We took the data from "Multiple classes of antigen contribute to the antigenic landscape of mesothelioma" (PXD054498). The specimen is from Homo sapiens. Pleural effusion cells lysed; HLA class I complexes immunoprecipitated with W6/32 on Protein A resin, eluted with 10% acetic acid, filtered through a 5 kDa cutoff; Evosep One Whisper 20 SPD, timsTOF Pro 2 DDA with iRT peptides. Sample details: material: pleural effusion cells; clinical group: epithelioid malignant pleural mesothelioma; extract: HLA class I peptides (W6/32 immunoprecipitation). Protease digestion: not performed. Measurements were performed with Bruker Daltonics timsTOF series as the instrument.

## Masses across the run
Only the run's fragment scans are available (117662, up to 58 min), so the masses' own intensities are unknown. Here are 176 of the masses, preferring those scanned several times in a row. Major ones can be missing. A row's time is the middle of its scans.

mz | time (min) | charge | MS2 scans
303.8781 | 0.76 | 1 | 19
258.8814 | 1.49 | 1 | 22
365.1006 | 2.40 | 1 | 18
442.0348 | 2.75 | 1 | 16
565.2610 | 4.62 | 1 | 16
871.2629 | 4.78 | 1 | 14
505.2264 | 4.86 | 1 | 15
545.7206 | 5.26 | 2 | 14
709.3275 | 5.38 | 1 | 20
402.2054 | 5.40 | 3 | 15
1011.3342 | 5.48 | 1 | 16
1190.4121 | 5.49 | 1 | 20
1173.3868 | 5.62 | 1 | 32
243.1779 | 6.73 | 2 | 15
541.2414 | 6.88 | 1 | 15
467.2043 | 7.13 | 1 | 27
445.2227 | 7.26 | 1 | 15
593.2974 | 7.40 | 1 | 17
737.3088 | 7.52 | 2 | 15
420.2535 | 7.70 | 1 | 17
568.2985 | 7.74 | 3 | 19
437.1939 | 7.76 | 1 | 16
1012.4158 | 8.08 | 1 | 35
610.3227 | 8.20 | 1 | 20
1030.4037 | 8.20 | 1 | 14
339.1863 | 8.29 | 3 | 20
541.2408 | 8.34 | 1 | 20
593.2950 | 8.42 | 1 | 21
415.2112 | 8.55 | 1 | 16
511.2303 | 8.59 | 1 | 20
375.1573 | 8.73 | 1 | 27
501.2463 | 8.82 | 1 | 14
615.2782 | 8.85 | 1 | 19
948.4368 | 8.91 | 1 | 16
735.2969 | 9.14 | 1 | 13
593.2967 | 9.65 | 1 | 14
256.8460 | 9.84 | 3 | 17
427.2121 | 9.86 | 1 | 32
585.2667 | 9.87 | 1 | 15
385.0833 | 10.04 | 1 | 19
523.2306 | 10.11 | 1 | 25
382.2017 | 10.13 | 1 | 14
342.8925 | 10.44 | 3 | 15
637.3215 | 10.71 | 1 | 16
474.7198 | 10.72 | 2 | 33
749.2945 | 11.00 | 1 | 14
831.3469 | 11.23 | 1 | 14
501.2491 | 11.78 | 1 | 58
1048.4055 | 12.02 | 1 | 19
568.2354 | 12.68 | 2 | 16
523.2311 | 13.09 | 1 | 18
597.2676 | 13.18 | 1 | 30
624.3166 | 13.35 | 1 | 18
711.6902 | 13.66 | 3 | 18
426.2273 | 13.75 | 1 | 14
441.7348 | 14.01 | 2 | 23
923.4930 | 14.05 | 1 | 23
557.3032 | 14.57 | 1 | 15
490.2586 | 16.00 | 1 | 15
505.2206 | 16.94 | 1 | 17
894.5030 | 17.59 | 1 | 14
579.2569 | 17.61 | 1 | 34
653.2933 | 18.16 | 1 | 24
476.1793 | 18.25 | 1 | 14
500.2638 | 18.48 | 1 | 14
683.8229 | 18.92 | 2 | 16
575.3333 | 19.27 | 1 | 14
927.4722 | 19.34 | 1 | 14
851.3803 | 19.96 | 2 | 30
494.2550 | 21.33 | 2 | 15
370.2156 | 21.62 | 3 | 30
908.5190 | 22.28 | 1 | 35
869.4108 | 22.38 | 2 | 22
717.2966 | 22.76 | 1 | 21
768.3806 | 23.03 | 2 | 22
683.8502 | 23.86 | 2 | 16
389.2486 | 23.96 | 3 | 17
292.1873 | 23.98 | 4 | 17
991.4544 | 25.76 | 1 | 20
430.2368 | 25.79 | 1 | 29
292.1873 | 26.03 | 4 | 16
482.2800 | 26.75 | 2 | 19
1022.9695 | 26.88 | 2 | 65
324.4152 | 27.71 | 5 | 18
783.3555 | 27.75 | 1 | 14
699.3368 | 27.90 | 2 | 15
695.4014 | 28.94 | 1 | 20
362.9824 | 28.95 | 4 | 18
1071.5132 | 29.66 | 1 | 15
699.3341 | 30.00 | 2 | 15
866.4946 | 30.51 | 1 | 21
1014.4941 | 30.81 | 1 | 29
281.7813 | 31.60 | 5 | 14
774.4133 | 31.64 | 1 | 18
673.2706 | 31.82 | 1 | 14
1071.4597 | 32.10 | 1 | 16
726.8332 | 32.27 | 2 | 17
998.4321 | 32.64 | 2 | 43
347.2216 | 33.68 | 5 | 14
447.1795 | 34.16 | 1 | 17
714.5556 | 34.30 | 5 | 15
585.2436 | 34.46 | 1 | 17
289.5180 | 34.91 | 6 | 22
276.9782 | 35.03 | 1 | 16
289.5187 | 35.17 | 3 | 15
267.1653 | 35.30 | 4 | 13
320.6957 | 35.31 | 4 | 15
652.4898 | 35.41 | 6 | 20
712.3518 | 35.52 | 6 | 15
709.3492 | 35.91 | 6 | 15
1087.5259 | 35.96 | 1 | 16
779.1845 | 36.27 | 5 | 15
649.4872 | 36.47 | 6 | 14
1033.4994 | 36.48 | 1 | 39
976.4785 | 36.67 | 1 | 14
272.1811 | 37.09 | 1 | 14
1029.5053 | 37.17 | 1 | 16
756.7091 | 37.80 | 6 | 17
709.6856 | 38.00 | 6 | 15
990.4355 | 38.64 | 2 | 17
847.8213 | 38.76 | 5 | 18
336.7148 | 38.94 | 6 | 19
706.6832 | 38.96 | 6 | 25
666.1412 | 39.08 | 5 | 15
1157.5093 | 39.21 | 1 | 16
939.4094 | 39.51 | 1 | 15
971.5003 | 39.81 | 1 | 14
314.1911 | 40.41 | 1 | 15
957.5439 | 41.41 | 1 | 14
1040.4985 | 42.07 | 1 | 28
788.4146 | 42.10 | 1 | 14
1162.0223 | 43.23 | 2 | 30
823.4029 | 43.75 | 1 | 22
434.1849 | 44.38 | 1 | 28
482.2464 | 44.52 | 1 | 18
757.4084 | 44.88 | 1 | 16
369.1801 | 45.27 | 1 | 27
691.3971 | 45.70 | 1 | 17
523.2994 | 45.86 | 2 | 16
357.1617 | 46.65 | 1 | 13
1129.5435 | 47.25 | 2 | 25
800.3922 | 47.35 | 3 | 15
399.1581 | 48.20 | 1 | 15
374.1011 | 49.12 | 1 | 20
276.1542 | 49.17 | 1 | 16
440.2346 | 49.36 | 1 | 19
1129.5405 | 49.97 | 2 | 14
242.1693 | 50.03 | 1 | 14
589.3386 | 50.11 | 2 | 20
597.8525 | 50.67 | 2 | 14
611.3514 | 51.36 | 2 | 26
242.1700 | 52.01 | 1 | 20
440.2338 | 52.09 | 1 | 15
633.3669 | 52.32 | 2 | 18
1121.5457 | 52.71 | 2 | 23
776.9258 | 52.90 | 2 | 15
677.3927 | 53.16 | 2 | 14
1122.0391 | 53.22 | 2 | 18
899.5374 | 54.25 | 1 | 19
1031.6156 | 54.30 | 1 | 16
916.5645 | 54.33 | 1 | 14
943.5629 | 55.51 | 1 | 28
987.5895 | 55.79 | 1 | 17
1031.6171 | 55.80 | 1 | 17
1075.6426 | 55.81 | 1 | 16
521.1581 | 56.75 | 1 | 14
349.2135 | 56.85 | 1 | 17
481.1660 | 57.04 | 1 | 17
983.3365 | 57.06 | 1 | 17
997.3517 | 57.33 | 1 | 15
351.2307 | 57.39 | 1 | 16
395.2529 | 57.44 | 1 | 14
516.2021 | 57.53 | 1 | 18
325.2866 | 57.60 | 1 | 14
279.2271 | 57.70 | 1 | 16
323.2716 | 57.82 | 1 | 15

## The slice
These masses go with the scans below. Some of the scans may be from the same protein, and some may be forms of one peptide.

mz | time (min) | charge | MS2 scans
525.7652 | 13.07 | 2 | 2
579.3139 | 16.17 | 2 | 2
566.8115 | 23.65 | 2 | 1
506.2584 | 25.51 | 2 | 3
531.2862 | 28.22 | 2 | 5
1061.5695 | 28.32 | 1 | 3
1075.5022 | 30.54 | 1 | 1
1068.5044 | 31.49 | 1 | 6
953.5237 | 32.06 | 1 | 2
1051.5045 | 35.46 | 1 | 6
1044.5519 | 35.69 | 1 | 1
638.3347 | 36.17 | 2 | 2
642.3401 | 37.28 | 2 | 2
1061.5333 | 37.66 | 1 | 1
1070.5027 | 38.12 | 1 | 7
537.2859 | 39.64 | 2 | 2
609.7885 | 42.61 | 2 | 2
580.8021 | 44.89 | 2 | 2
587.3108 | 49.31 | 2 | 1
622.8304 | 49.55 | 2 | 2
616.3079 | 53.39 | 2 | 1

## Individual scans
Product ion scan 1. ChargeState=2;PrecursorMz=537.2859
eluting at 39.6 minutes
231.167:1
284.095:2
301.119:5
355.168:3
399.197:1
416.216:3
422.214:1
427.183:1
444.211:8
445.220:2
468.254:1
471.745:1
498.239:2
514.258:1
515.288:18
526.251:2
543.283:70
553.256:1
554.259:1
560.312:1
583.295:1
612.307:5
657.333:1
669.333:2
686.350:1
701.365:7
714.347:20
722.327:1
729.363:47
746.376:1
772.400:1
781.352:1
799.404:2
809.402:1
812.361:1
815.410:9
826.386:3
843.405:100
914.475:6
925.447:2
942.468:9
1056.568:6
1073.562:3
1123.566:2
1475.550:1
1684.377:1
Interpreted peaks: 231.17 is y2 +VL, 444.21 is b4, 543.28 is b5 +V, 729.36 is b6 +W, 843.41 is b7 +N, 422.21 is b7++, 942.47 is b8 +V, 471.75 is b8++, 514.26 is y4-NH3, 355.17 is b3-H2O, 427.18 is b4-NH3, 526.25 is b5-NH3, 826.39 is b7-NH3, 925.45 is b8-NH3, 416.22 is a4, 515.29 is a5, 701.37 is a6, 815.41 is a7, 914.48 is a8, 1073.56 is precursor, 445.22 is b4 isotope
Rank 1: RESAVWNVL
Probability: 99%
Runners-up: none close
Source protein: Necdin (NDN, Q99608)

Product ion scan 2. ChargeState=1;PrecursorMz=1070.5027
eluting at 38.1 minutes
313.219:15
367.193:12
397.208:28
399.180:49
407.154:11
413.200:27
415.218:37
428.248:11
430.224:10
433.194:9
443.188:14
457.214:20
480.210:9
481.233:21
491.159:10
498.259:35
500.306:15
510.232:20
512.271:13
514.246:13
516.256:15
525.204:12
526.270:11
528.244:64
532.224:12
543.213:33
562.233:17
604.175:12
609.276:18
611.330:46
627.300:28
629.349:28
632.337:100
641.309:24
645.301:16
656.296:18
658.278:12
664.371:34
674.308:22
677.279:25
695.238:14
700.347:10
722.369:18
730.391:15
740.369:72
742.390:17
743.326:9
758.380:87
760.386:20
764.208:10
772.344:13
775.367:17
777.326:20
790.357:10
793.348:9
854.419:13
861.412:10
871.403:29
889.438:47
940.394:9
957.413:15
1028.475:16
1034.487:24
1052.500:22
Interpreted peaks: 543.21 is y4, 656.30 is y5 +L, 743.33 is y6 +S, 957.41 is y8 +VD, 415.22 is b4, 629.35 is b6 +LT, 758.38 is b7 +E, 889.44 is b8 +M, 525.20 is y4-H2O, 397.21 is b4-H2O, 611.33 is b6-H2O, 740.37 is b7-H2O, 730.39 is a7, 1052.50 is precursor-H2O
Rank 1: IVDSLTEMY
Probability: 99%
Runners-up: none close
Source protein: Ubiquitin carboxyl-terminal hydrolase 9X (USP9X, Q93008)

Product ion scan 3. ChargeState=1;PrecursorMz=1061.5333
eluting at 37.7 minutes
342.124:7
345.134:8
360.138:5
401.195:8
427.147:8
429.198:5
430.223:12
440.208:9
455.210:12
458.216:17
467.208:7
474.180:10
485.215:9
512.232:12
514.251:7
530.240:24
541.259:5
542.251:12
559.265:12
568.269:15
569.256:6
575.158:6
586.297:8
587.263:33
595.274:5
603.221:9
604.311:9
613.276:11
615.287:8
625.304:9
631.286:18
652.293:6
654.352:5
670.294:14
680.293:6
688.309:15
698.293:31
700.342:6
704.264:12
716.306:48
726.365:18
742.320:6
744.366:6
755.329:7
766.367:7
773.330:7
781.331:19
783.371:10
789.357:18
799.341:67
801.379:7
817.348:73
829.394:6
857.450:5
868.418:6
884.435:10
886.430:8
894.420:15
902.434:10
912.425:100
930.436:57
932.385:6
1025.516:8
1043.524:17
Interpreted peaks: 604.31 is y5, 345.13 is b4, 458.22 is b5 +I, 587.26 is b6 +E, 716.31 is b7 +E, 817.35 is b8 +T, 930.44 is b9 +I, 586.30 is y5-H2O, 857.45 is y8-H2O, 440.21 is b5-H2O, 569.26 is b6-H2O, 698.29 is b7-H2O, 799.34 is b8-H2O, 912.43 is b9-H2O, 430.22 is a5, 559.27 is a6, 688.31 is a7, 789.36 is a8, 902.43 is a9, 1043.52 is precursor-H2O, 342.12 is int EET-H2O, 360.14 is int EET, 401.20 is int ETGI, 429.20 is int GIEE
Rank 1: GETGIEETIL
Probability: 99%
Runners-up: none close
Source protein: Ubiquitin carboxyl-terminal hydrolase 9X (USP9X, Q93008)

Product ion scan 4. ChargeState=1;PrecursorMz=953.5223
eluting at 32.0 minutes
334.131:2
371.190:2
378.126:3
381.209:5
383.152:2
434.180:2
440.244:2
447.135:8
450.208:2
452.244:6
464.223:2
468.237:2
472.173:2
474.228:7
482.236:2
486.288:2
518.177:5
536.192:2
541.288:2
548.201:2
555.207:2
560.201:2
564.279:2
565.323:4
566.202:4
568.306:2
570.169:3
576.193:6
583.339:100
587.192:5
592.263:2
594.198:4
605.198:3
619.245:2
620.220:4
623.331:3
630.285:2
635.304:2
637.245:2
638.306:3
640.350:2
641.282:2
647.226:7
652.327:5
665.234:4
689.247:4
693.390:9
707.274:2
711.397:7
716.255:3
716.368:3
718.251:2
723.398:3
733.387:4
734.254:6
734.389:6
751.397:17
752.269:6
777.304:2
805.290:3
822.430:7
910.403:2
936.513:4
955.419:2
Interpreted peaks: 486.29 is y5, 583.34 is y6 +P, 711.40 is y7 +Q, 371.19 is b3 +LEQ, 468.24 is b4 +P, 652.33 is b6 +PS, 751.40 is b7 +V, 822.43 is b8 +A, 565.32 is y6-H2O, 693.39 is y7-H2O, 635.30 is b6-NH3, 733.39 is b7-H2O, 440.24 is a4, 723.40 is a7, 381.21 is int PPSV, 452.24 is int PPSVA
Rank 1: LEQPPSVAL
Probability: 99%
Runners-up: none close
Source protein: Nuclear factor of activated T-cells, cytoplasmic 1 (NFATC1, O95644)
Another precursor seems to contribute: SEDDFASAL, 1+, precursor 954.40. Ions: 447.14 is b4, 594.20 is b5, 665.23 is b6, 752.27 is b7

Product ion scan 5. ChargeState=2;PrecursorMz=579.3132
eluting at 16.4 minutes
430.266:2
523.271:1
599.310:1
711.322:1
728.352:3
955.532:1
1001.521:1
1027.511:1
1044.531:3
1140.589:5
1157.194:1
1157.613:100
Interpreted peaks: 430.27 is y4, 1001.52 is y9, 599.31 is b5, 728.35 is b6 +E, 711.32 is b6-NH3, 1157.61 is precursor
Rank 1: RELAEEAARL
Probability: 75%
Runners-up: REALEEARAL (15%)
Different peptides fit this precursor.

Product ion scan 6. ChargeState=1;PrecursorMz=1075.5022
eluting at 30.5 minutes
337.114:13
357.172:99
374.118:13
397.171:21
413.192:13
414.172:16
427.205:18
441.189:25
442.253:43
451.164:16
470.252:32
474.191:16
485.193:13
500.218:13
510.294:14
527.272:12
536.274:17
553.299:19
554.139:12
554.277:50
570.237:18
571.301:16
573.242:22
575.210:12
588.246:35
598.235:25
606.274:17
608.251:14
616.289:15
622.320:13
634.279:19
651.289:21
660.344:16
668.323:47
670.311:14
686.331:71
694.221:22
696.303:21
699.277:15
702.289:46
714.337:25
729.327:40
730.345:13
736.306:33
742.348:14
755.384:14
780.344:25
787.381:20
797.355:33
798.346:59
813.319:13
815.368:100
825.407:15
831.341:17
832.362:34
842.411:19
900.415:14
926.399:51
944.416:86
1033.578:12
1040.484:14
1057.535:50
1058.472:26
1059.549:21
Interpreted peaks: 606.27 is y5, 357.17 is b3 +LEN, 470.25 is b4 +L, 571.30 is b5 +T, 686.33 is b6 +D, 815.37 is b7 +E, 944.42 is b8 +E, 588.25 is y5-H2O, 553.30 is b5-H2O, 554.28 is b5-NH3, 668.32 is b6-H2O, 797.36 is b7-H2O, 798.35 is b7-NH3, 926.40 is b8-H2O, 787.38 is a7, 1058.47 is precursor-NH3, 374.12 is int DEE
Rank 1: LENLTDEEL
Probability: 99%
Runners-up: none close
Source protein: Ubiquitin carboxyl-terminal hydrolase 9X (USP9X, Q93008) (or a close relative)

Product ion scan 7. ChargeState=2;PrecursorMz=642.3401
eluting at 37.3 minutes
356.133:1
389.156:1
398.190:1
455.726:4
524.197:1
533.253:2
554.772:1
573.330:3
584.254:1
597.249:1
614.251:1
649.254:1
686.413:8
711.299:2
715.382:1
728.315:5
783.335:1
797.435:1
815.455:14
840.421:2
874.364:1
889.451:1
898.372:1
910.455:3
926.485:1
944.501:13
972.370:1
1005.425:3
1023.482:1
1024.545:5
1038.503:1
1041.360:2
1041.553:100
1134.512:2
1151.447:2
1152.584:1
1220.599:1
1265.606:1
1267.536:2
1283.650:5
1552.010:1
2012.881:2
Interpreted peaks: 573.33 is y5, 686.41 is y6 +L, 815.46 is y7 +E, 944.50 is y8 +E, 1041.55 is y9 +P, 1152.58 is b10, 797.44 is y7-H2O, 926.49 is y8-H2O, 584.25 is int PEELD
Rank 1: LEPEELDRVAL
Probability: 99%
Runners-up: none close
Source protein: Necdin (NDN, Q99608)

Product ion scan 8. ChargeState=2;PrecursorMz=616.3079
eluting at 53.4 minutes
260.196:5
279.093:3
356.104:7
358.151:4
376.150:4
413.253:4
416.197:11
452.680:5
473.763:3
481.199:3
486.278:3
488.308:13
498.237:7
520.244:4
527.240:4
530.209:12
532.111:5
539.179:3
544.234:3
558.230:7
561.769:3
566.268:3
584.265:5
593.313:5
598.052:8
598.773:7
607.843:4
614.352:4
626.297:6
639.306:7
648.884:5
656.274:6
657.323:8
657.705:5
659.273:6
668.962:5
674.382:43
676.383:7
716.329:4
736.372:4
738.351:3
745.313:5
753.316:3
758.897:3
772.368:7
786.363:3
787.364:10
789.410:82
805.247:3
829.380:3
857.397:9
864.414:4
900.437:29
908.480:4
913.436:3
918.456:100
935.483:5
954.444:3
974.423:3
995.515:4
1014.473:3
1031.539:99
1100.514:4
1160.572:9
Interpreted peaks: 260.20 is y2 +KL, 488.31 is y4 +LD, 674.38 is y5 +W, 789.41 is y6 +D, 918.46 is y7 +E, 1031.54 is y8 +I, 1160.57 is y9 +E, 558.23 is b5, 857.40 is b7 +WL, 1100.51 is b9 +DK, 772.37 is y6-NH3, 900.44 is y7-H2O, 544.23 is int IEDW
Rank 1: AEIEDWLDKL
Probability: 99%
Runners-up: none close
Source protein: Myoferlin (MYOF, Q9NZM1)

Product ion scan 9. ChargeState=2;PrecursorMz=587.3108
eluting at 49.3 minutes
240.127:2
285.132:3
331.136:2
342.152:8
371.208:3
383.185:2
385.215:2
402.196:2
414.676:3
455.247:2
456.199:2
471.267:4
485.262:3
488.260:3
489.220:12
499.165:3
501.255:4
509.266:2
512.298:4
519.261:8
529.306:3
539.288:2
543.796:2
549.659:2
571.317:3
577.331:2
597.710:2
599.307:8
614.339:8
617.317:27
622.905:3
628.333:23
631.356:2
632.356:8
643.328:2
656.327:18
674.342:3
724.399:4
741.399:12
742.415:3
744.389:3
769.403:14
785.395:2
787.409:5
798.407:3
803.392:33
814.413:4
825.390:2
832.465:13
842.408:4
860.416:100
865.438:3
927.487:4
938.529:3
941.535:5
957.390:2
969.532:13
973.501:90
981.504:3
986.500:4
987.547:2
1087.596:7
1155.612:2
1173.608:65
Interpreted peaks: 342.15 is y2 +HW, 489.22 is y3 +F, 617.32 is y4 +K, 803.39 is y5 +W, 402.20 is y5++, 860.42 is y6 +G, 973.50 is y7 +I, 543.80 is y8++ +L, 832.47 is b7, 969.53 is b8 +H, 485.26 is b8++, 599.31 is y4-H2O, 539.29 is b5-H2O, 941.54 is a8, 1173.61 is precursor, 285.13 is int FH, 519.26 is int GWKF
Rank 1: SLIGWKFHW
Probability: 99%
Runners-up: none close
Source protein: Myoferlin (MYOF, Q9NZM1)

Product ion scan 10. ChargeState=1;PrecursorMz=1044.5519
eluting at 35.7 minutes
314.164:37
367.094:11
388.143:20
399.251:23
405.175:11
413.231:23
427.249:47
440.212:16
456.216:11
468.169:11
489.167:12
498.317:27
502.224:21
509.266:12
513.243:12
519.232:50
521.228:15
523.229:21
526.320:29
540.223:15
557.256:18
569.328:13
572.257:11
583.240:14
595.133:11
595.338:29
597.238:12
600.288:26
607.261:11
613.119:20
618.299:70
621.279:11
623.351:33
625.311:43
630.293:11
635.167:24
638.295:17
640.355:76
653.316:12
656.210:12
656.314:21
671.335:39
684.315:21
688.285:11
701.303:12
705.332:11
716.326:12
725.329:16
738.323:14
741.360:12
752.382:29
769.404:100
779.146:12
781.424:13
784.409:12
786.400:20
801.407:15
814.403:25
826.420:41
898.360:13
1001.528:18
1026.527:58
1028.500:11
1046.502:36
Interpreted peaks: 519.23 is y5, 618.30 is y6 +V, 314.16 is b3 +LEA, 427.25 is b4 +L, 526.32 is b5 +V, 640.36 is b6 +N, 769.40 is b7 +E, 826.42 is b8 +G, 600.29 is y6-H2O, 784.41 is y8-H2O, 752.38 is b7-NH3, 399.25 is a4, 498.32 is a5, 1026.53 is precursor-H2O, 388.14 is int NEGS, 413.23 is int EALV
Rank 1: LEALVNEGSL
Probability: 99%
Runners-up: none close
Source protein: RILP-like protein 2 (RILPL2, Q969X0)

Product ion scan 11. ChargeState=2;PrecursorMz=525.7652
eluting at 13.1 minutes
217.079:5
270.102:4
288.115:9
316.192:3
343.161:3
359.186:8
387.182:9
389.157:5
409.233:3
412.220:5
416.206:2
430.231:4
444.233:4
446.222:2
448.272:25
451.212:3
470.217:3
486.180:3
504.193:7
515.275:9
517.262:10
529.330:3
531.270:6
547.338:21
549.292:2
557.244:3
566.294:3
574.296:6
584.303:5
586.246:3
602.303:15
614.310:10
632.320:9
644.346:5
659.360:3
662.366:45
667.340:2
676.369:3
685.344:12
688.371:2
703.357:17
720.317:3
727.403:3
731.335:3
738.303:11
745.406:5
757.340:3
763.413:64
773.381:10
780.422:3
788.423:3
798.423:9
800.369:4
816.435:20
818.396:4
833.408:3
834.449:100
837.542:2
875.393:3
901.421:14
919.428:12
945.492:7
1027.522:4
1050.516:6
Interpreted peaks: 448.27 is y4, 547.34 is y5 +V, 662.37 is y6 +D, 763.41 is y7 +T, 834.45 is y8 +A, 217.08 is b2 +SE, 288.12 is b3 +A, 389.16 is b4 +T, 504.19 is b5 +D, 731.34 is b7 +VK, 818.40 is b8 +S, 919.43 is b9 +T, 529.33 is y5-H2O, 644.35 is y6-H2O, 745.41 is y7-H2O, 816.44 is y8-H2O, 945.49 is y9-H2O, 270.10 is b3-H2O, 486.18 is b5-H2O, 800.37 is b8-H2O, 901.42 is b9-H2O, 451.21 is b9-H2O++, 703.36 is a7, 517.26 is precursor-NH3++, 1050.52 is precursor, 387.18 is int ATDV, 430.23 is int DVKS
Rank 1: SEATDVKSTL
Probability: 99%
Runners-up: none close
Source protein: Myoferlin (MYOF, Q9NZM1)

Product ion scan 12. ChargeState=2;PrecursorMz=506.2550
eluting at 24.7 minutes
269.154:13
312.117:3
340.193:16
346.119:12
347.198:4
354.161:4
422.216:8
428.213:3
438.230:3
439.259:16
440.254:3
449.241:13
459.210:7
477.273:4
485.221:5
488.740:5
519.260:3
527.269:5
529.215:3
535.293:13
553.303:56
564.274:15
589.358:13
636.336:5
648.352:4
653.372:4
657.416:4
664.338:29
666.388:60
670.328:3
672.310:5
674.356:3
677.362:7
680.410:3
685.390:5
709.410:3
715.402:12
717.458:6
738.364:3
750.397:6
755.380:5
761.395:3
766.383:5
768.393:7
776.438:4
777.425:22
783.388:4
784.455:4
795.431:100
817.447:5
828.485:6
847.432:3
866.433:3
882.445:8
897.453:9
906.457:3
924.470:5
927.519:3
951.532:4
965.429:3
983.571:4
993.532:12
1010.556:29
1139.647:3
Interpreted peaks: 269.15 is y2 +HL, 340.19 is y3 +A, 439.26 is y4 +V, 553.30 is y5 +N, 666.39 is y6 +I, 795.43 is y7 +E, 924.47 is y8 +E, 346.12 is b3 +SEE, 459.21 is b4 +I, 672.31 is b6 +NV, 777.43 is y7-H2O, 906.46 is y8-H2O, 422.22 is int NVAH
Rank 1: SEEINVAHL
Probability: 99%
Runners-up: none close
Source protein: MAX gene-associated protein (MGA, Q8IWI9)

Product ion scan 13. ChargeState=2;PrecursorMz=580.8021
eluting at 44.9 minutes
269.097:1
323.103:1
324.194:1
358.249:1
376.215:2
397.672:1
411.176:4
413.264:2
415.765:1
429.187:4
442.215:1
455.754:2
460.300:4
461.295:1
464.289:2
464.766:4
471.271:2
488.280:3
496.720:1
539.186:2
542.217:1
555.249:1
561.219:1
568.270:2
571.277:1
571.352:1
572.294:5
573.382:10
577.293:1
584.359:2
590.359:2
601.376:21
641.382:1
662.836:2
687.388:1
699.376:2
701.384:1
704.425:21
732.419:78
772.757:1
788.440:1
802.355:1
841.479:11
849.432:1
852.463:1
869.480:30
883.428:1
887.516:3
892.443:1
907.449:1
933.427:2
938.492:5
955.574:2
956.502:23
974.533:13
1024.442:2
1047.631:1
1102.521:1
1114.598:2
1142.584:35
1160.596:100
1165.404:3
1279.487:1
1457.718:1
Interpreted peaks: 429.19 is y3 +HSW, 488.28 is b4, 601.38 is b5 +L, 732.42 is b6 +M, 869.48 is b7 +H, 956.50 is b8 +S, 411.18 is y3-H2O, 542.22 is y4-H2O, 802.36 is y6-H2O, 324.19 is b3-NH3, 471.27 is b4-NH3, 584.36 is b5-NH3, 852.46 is b7-NH3, 938.49 is b8-H2O, 460.30 is a4, 573.38 is a5, 704.43 is a6, 841.48 is a7, 572.29 is precursor-NH3++, 1160.60 is precursor, 461.30 is a4 isotope
Rank 1: RLAFLMHSW
Probability: 99%
Runners-up: none close
Source protein: Cysteine--tRNA ligase, cytoplasmic (CARS1, P49589)

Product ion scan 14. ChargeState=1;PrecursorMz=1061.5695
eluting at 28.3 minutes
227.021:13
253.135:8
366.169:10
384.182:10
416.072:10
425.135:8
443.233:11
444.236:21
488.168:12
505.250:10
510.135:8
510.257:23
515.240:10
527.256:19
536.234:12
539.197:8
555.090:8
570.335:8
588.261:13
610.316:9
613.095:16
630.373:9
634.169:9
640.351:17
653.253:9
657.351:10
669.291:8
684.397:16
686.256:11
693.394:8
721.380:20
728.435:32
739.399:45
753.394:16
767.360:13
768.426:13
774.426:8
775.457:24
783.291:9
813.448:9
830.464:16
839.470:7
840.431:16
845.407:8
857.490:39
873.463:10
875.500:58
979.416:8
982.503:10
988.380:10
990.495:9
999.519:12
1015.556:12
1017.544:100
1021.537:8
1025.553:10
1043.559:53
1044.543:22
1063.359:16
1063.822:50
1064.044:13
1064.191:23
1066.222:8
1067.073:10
Interpreted peaks: 775.46 is y6, 443.23 is b4, 657.35 is b6 +IT, 857.49 is b8 +VT, 640.35 is b6-NH3, 739.40 is b7-NH3, 839.47 is b8-H2O, 840.43 is b8-NH3, 1043.56 is precursor-H2O, 1044.54 is precursor-NH3
Rank 1: ATNRITVTW
Probability: 98%
Runners-up: none close
Source protein: E3 SUMO-protein ligase PIAS4 (PIAS4, Q8N2W9)

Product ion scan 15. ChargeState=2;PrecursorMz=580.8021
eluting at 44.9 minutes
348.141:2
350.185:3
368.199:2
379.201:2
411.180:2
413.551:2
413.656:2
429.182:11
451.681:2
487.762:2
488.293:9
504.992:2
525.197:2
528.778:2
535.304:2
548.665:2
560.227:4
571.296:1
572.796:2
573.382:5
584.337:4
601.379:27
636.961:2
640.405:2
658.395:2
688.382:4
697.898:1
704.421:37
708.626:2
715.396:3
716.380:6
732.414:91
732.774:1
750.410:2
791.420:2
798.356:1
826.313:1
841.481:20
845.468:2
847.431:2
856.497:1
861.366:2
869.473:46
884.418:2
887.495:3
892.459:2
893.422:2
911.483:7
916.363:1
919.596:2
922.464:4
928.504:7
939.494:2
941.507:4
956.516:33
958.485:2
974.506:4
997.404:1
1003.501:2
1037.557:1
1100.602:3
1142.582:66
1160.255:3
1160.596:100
The same precursor as scan 13 and at about the same time. Recurring here: that scan's b5, b6, b7, b8 and y3.
Interpreted peaks: 429.18 is y3 +HSW, 560.23 is y4 +M, 488.29 is b4, 601.38 is b5 +L, 732.41 is b6 +M, 869.47 is b7 +H, 956.52 is b8 +S, 411.18 is y3-H2O, 584.34 is b5-NH3, 715.40 is b6-NH3, 939.49 is b8-NH3, 573.38 is a5, 704.42 is a6, 841.48 is a7, 928.50 is a8, 1160.60 is precursor
Rank 1: RLAFLMHSW
Probability: 99%
Runners-up: none close
Source protein: Cysteine--tRNA ligase, cytoplasmic (CARS1, P49589)

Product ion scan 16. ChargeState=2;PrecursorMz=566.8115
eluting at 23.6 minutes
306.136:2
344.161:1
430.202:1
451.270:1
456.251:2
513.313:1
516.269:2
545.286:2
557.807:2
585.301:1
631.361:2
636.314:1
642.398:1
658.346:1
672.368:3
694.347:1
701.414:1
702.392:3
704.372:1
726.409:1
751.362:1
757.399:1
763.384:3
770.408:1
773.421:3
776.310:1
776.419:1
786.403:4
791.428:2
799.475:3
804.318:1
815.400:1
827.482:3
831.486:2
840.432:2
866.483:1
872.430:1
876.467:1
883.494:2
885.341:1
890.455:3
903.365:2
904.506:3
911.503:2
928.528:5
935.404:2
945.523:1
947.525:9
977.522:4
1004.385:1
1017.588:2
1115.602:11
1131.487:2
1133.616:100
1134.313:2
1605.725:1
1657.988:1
Interpreted peaks: 776.42 is y5, 904.51 is y6 +K, 1017.59 is y7 +L, 513.31 is b4, 827.48 is b6 +KW, 928.53 is b7 +T, 911.50 is b7-NH3, 456.25 is b7-NH3++, 557.81 is precursor-H2O++
Rank 1: DLKRKWTW
Probability: 90%
Runners-up: none close
Source protein: Ubiquitin carboxyl-terminal hydrolase 9X (USP9X, Q93008) (or a close relative)

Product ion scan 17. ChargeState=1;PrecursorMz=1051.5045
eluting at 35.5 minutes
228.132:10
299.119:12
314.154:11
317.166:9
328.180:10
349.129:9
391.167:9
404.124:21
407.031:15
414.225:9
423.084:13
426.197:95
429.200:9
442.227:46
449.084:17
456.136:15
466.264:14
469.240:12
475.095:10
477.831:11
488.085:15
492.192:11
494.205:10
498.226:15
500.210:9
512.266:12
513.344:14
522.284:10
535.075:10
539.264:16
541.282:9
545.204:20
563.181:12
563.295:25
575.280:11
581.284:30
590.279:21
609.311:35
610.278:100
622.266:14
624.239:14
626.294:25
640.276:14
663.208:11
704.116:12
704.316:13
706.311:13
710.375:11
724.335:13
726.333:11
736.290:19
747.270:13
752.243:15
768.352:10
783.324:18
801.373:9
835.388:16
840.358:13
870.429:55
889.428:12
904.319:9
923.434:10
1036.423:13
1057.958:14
Interpreted peaks: 426.20 is y3 +PFY, 610.28 is y5 +PS, 724.34 is y6 +N, 328.18 is b3 +VLD, 442.23 is b4 +N, 539.26 is b5 +P, 626.29 is b6 +S, 870.43 is b8 +PF, 706.31 is y6-H2O, 414.23 is a4
Rank 1: VLDNPSPFY
Probability: 99%
Runners-up: none close
Source protein: Histone chaperone ASF1A (ASF1A, Q9Y294)

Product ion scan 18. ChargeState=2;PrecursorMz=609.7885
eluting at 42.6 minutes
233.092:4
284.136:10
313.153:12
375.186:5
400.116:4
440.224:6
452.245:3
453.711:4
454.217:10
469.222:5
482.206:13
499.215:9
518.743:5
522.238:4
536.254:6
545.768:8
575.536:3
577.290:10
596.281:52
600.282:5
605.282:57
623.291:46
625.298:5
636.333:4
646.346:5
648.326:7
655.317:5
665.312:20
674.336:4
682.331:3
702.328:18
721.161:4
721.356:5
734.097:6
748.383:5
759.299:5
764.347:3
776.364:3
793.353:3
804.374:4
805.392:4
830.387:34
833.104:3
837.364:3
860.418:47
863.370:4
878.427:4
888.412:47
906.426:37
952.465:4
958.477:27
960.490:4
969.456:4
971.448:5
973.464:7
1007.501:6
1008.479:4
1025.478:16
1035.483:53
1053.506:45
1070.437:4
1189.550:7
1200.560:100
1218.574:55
Interpreted peaks: 313.15 is y2 +FF, 499.22 is y3 +W, 596.28 is y4 +P, 830.39 is y6 +PH, 958.48 is y7 +K, 623.29 is b5, 906.43 is b7 +PW, 453.71 is b7++, 1053.51 is b8 +F, 469.22 is b4-NH3, 605.28 is b5-H2O, 702.33 is b6-H2O, 888.41 is b7-H2O, 1035.48 is b8-H2O, 518.74 is b8-NH3++, 233.09 is a2, 878.43 is a7, 1218.57 is precursor, 284.14 is int PW, 665.31 is int PHPWF
Rank 1: EMKPHPWFF
Probability: 99%
Runners-up: none close
Source protein: Growth factor receptor-bound protein 2 (GRB2, P62993)

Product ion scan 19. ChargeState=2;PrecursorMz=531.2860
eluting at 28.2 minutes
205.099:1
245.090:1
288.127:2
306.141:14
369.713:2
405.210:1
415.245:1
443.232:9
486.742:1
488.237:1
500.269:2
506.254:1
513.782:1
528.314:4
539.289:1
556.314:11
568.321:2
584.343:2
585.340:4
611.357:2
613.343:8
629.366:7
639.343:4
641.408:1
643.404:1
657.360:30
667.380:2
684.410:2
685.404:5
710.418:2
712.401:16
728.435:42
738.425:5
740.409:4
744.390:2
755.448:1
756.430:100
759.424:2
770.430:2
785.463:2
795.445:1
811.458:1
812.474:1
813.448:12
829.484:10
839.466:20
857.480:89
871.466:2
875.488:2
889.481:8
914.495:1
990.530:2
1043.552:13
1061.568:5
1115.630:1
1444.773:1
The same neutral mass as scan 14, at another charge and at about the same time. The peaks in common include that scan's b4, b6 and b8.
Interpreted peaks: 205.10 is y1 +W, 306.14 is y2 +T, 405.21 is y3 +V, 506.25 is y4 +T, 889.48 is y7 +NRI, 990.53 is y8 +T, 443.23 is b4, 556.31 is b5 +I, 657.36 is b6 +T, 756.43 is b7 +V, 857.48 is b8 +T, 288.13 is y2-H2O, 871.47 is y7-H2O, 539.29 is b5-NH3, 639.34 is b6-H2O, 738.43 is b7-H2O, 369.71 is b7-H2O++, 839.47 is b8-H2O, 528.31 is a5, 629.37 is a6, 728.44 is a7, 829.48 is a8, 1061.57 is precursor, 415.25 is int ITVT
Rank 1: ATNRITVTW
Probability: 99%
Runners-up: none close
Source protein: E3 SUMO-protein ligase PIAS4 (PIAS4, Q8N2W9)

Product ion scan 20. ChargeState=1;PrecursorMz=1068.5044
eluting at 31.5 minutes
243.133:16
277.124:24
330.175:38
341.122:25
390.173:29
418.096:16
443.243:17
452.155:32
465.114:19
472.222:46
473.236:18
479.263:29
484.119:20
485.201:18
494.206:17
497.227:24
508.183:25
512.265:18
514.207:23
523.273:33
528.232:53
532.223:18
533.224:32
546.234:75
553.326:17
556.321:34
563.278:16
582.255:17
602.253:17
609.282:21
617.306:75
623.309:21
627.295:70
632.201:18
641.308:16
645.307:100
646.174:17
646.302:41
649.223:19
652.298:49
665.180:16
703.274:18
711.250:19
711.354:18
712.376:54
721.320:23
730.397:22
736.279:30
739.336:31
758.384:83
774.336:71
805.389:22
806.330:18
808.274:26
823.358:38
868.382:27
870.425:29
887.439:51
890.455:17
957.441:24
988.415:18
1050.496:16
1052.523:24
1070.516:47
Interpreted peaks: 523.27 is y4, 652.30 is y5 +E, 868.38 is y7 +DT, 546.23 is b5, 645.31 is b6 +V, 758.38 is b7 +L, 887.44 is b8 +E, 528.23 is b5-H2O, 627.30 is b6-H2O, 617.31 is a6, 730.40 is a7, 1050.50 is precursor-H2O, 443.24 is int TEVL, 646.30 is b6 isotope
Rank 1: LSDTEVLEY
Probability: 99%
Runners-up: none close
Source protein: Inositol polyphosphate multikinase (IPMK, Q8NFU5)

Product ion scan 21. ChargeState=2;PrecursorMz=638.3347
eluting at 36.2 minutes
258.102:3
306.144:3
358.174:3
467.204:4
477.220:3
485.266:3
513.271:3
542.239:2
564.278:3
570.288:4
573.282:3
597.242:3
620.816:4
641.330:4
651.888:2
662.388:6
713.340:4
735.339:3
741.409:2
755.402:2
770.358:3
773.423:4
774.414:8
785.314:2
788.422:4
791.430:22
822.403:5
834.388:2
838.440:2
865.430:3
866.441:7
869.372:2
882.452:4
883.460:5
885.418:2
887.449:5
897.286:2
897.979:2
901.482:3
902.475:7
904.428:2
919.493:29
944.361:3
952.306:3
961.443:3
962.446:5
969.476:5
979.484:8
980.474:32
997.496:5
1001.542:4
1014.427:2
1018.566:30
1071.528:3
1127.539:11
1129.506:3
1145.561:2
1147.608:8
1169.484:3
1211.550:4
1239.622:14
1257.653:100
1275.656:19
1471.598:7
Interpreted peaks: 662.39 is y5, 791.43 is y6 +E, 919.49 is y7 +Q, 1018.57 is y8 +V, 1147.61 is y9 +E, 258.10 is b2 +QE, 770.36 is b6, 883.46 is b7 +L, 997.50 is b8 +N, 773.42 is y6-H2O, 774.41 is y6-NH3, 901.48 is y7-H2O, 902.48 is y7-NH3, 1001.54 is y8-NH3, 467.20 is b4-H2O, 597.24 is b5-NH3, 865.43 is b7-H2O, 866.44 is b7-NH3, 979.48 is b8-H2O, 980.47 is b8-NH3, 1127.54 is b9-NH3, 564.28 is b9-NH3++, 1275.66 is precursor, 513.27 is int VQER
Rank 1: QEVQERLNFL
Probability: 99%
Runners-up: none close
Source protein: Ubiquitin carboxyl-terminal hydrolase 9X (USP9X, Q93008) (or a close relative)

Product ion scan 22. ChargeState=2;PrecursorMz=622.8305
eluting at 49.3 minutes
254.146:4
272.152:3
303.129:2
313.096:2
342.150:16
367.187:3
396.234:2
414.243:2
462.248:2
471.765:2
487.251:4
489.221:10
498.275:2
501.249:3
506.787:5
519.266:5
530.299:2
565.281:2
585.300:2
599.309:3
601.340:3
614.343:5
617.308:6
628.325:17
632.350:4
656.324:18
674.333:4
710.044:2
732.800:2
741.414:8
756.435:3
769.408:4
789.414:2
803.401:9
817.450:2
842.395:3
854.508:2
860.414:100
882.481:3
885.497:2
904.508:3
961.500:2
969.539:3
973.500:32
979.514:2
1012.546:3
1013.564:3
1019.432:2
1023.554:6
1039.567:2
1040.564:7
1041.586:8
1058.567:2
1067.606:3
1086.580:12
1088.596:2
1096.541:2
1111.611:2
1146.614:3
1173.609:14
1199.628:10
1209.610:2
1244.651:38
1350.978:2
Compared with scan 9, the neutral mass is about 71.04 Da heavier. The peaks in common include scan 9's y2, y3, y4, y5, y6 and y7. Moved by the same mass: that scan's b8 to 1040.56 (b9 here).
Interpreted peaks: 342.15 is y2 +HW, 489.22 is y3 +F, 617.31 is y4 +K, 803.40 is y5 +W, 860.41 is y6 +G, 973.50 is y7 +I, 487.25 is y7++, 1086.58 is y8 +L, 1173.61 is y9 +S, 272.15 is b3 +ASL, 756.44 is b7, 1040.56 is b9 +FH, 599.31 is y4-H2O, 254.15 is b3-H2O, 885.50 is b8-H2O, 1023.55 is b9-NH3, 1244.65 is precursor, 462.25 is int WKF, 519.27 is int GWKF
Rank 1: ASLIGWKFHW
Probability: 99%
Runners-up: none close
Source protein: Myoferlin (MYOF, Q9NZM1)

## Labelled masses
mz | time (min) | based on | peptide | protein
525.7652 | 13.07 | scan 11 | SEATDVKSTL | MYOF
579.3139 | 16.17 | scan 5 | RELAEEAARL (uncertain) | -
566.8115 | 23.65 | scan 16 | DLKRKWTW | USP9X (or a close relative)
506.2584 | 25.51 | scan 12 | SEEINVAHL | MGA
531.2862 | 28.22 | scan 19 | ATNRITVTW | PIAS4
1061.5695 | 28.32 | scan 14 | ATNRITVTW | PIAS4
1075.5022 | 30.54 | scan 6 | LENLTDEEL | USP9X (or a close relative)
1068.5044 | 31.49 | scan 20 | LSDTEVLEY | IPMK
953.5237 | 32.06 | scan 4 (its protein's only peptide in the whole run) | LEQPPSVAL | NFATC1 (rests on one peptide)
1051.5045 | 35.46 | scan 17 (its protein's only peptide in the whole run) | VLDNPSPFY | ASF1A (rests on one peptide)
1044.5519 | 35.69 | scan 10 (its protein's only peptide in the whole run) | LEALVNEGSL | RILPL2 (rests on one peptide)
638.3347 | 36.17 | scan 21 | QEVQERLNFL | USP9X (or a close relative)
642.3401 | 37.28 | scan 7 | LEPEELDRVAL | NDN
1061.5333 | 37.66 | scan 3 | GETGIEETIL | USP9X
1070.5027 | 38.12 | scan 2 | IVDSLTEMY | USP9X
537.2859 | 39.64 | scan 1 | RESAVWNVL | NDN
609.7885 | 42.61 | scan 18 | EMKPHPWFF | GRB2
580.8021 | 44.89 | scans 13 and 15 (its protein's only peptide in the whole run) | RLAFLMHSW | CARS1 (rests on one peptide)
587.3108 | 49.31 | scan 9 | SLIGWKFHW | MYOF
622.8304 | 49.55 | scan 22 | ASLIGWKFHW | MYOF
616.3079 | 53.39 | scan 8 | AEIEDWLDKL | MYOF

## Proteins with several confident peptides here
- Scans 1 and 7: 2 peptides of Necdin (NDN, Q99608). These scans cover residues 171-181 and 206-214 of its 321 residues.
- Scans 2, 3, 6, 16 and 21: 5 peptides of Ubiquitin carboxyl-terminal hydrolase 9X (USP9X, Q93008). These scans cover residues 286-294, 652-661, 1418-1427, 1519-1527 and 2410-2417 of its 2554 residues. 3 of the peptides could also come from a close relative.
- Scans 8, 9, 11 and 22: 4 peptides of Myoferlin (MYOF, Q9NZM1). These scans cover residues 742-761 and 1054-1063 of its 2061 residues.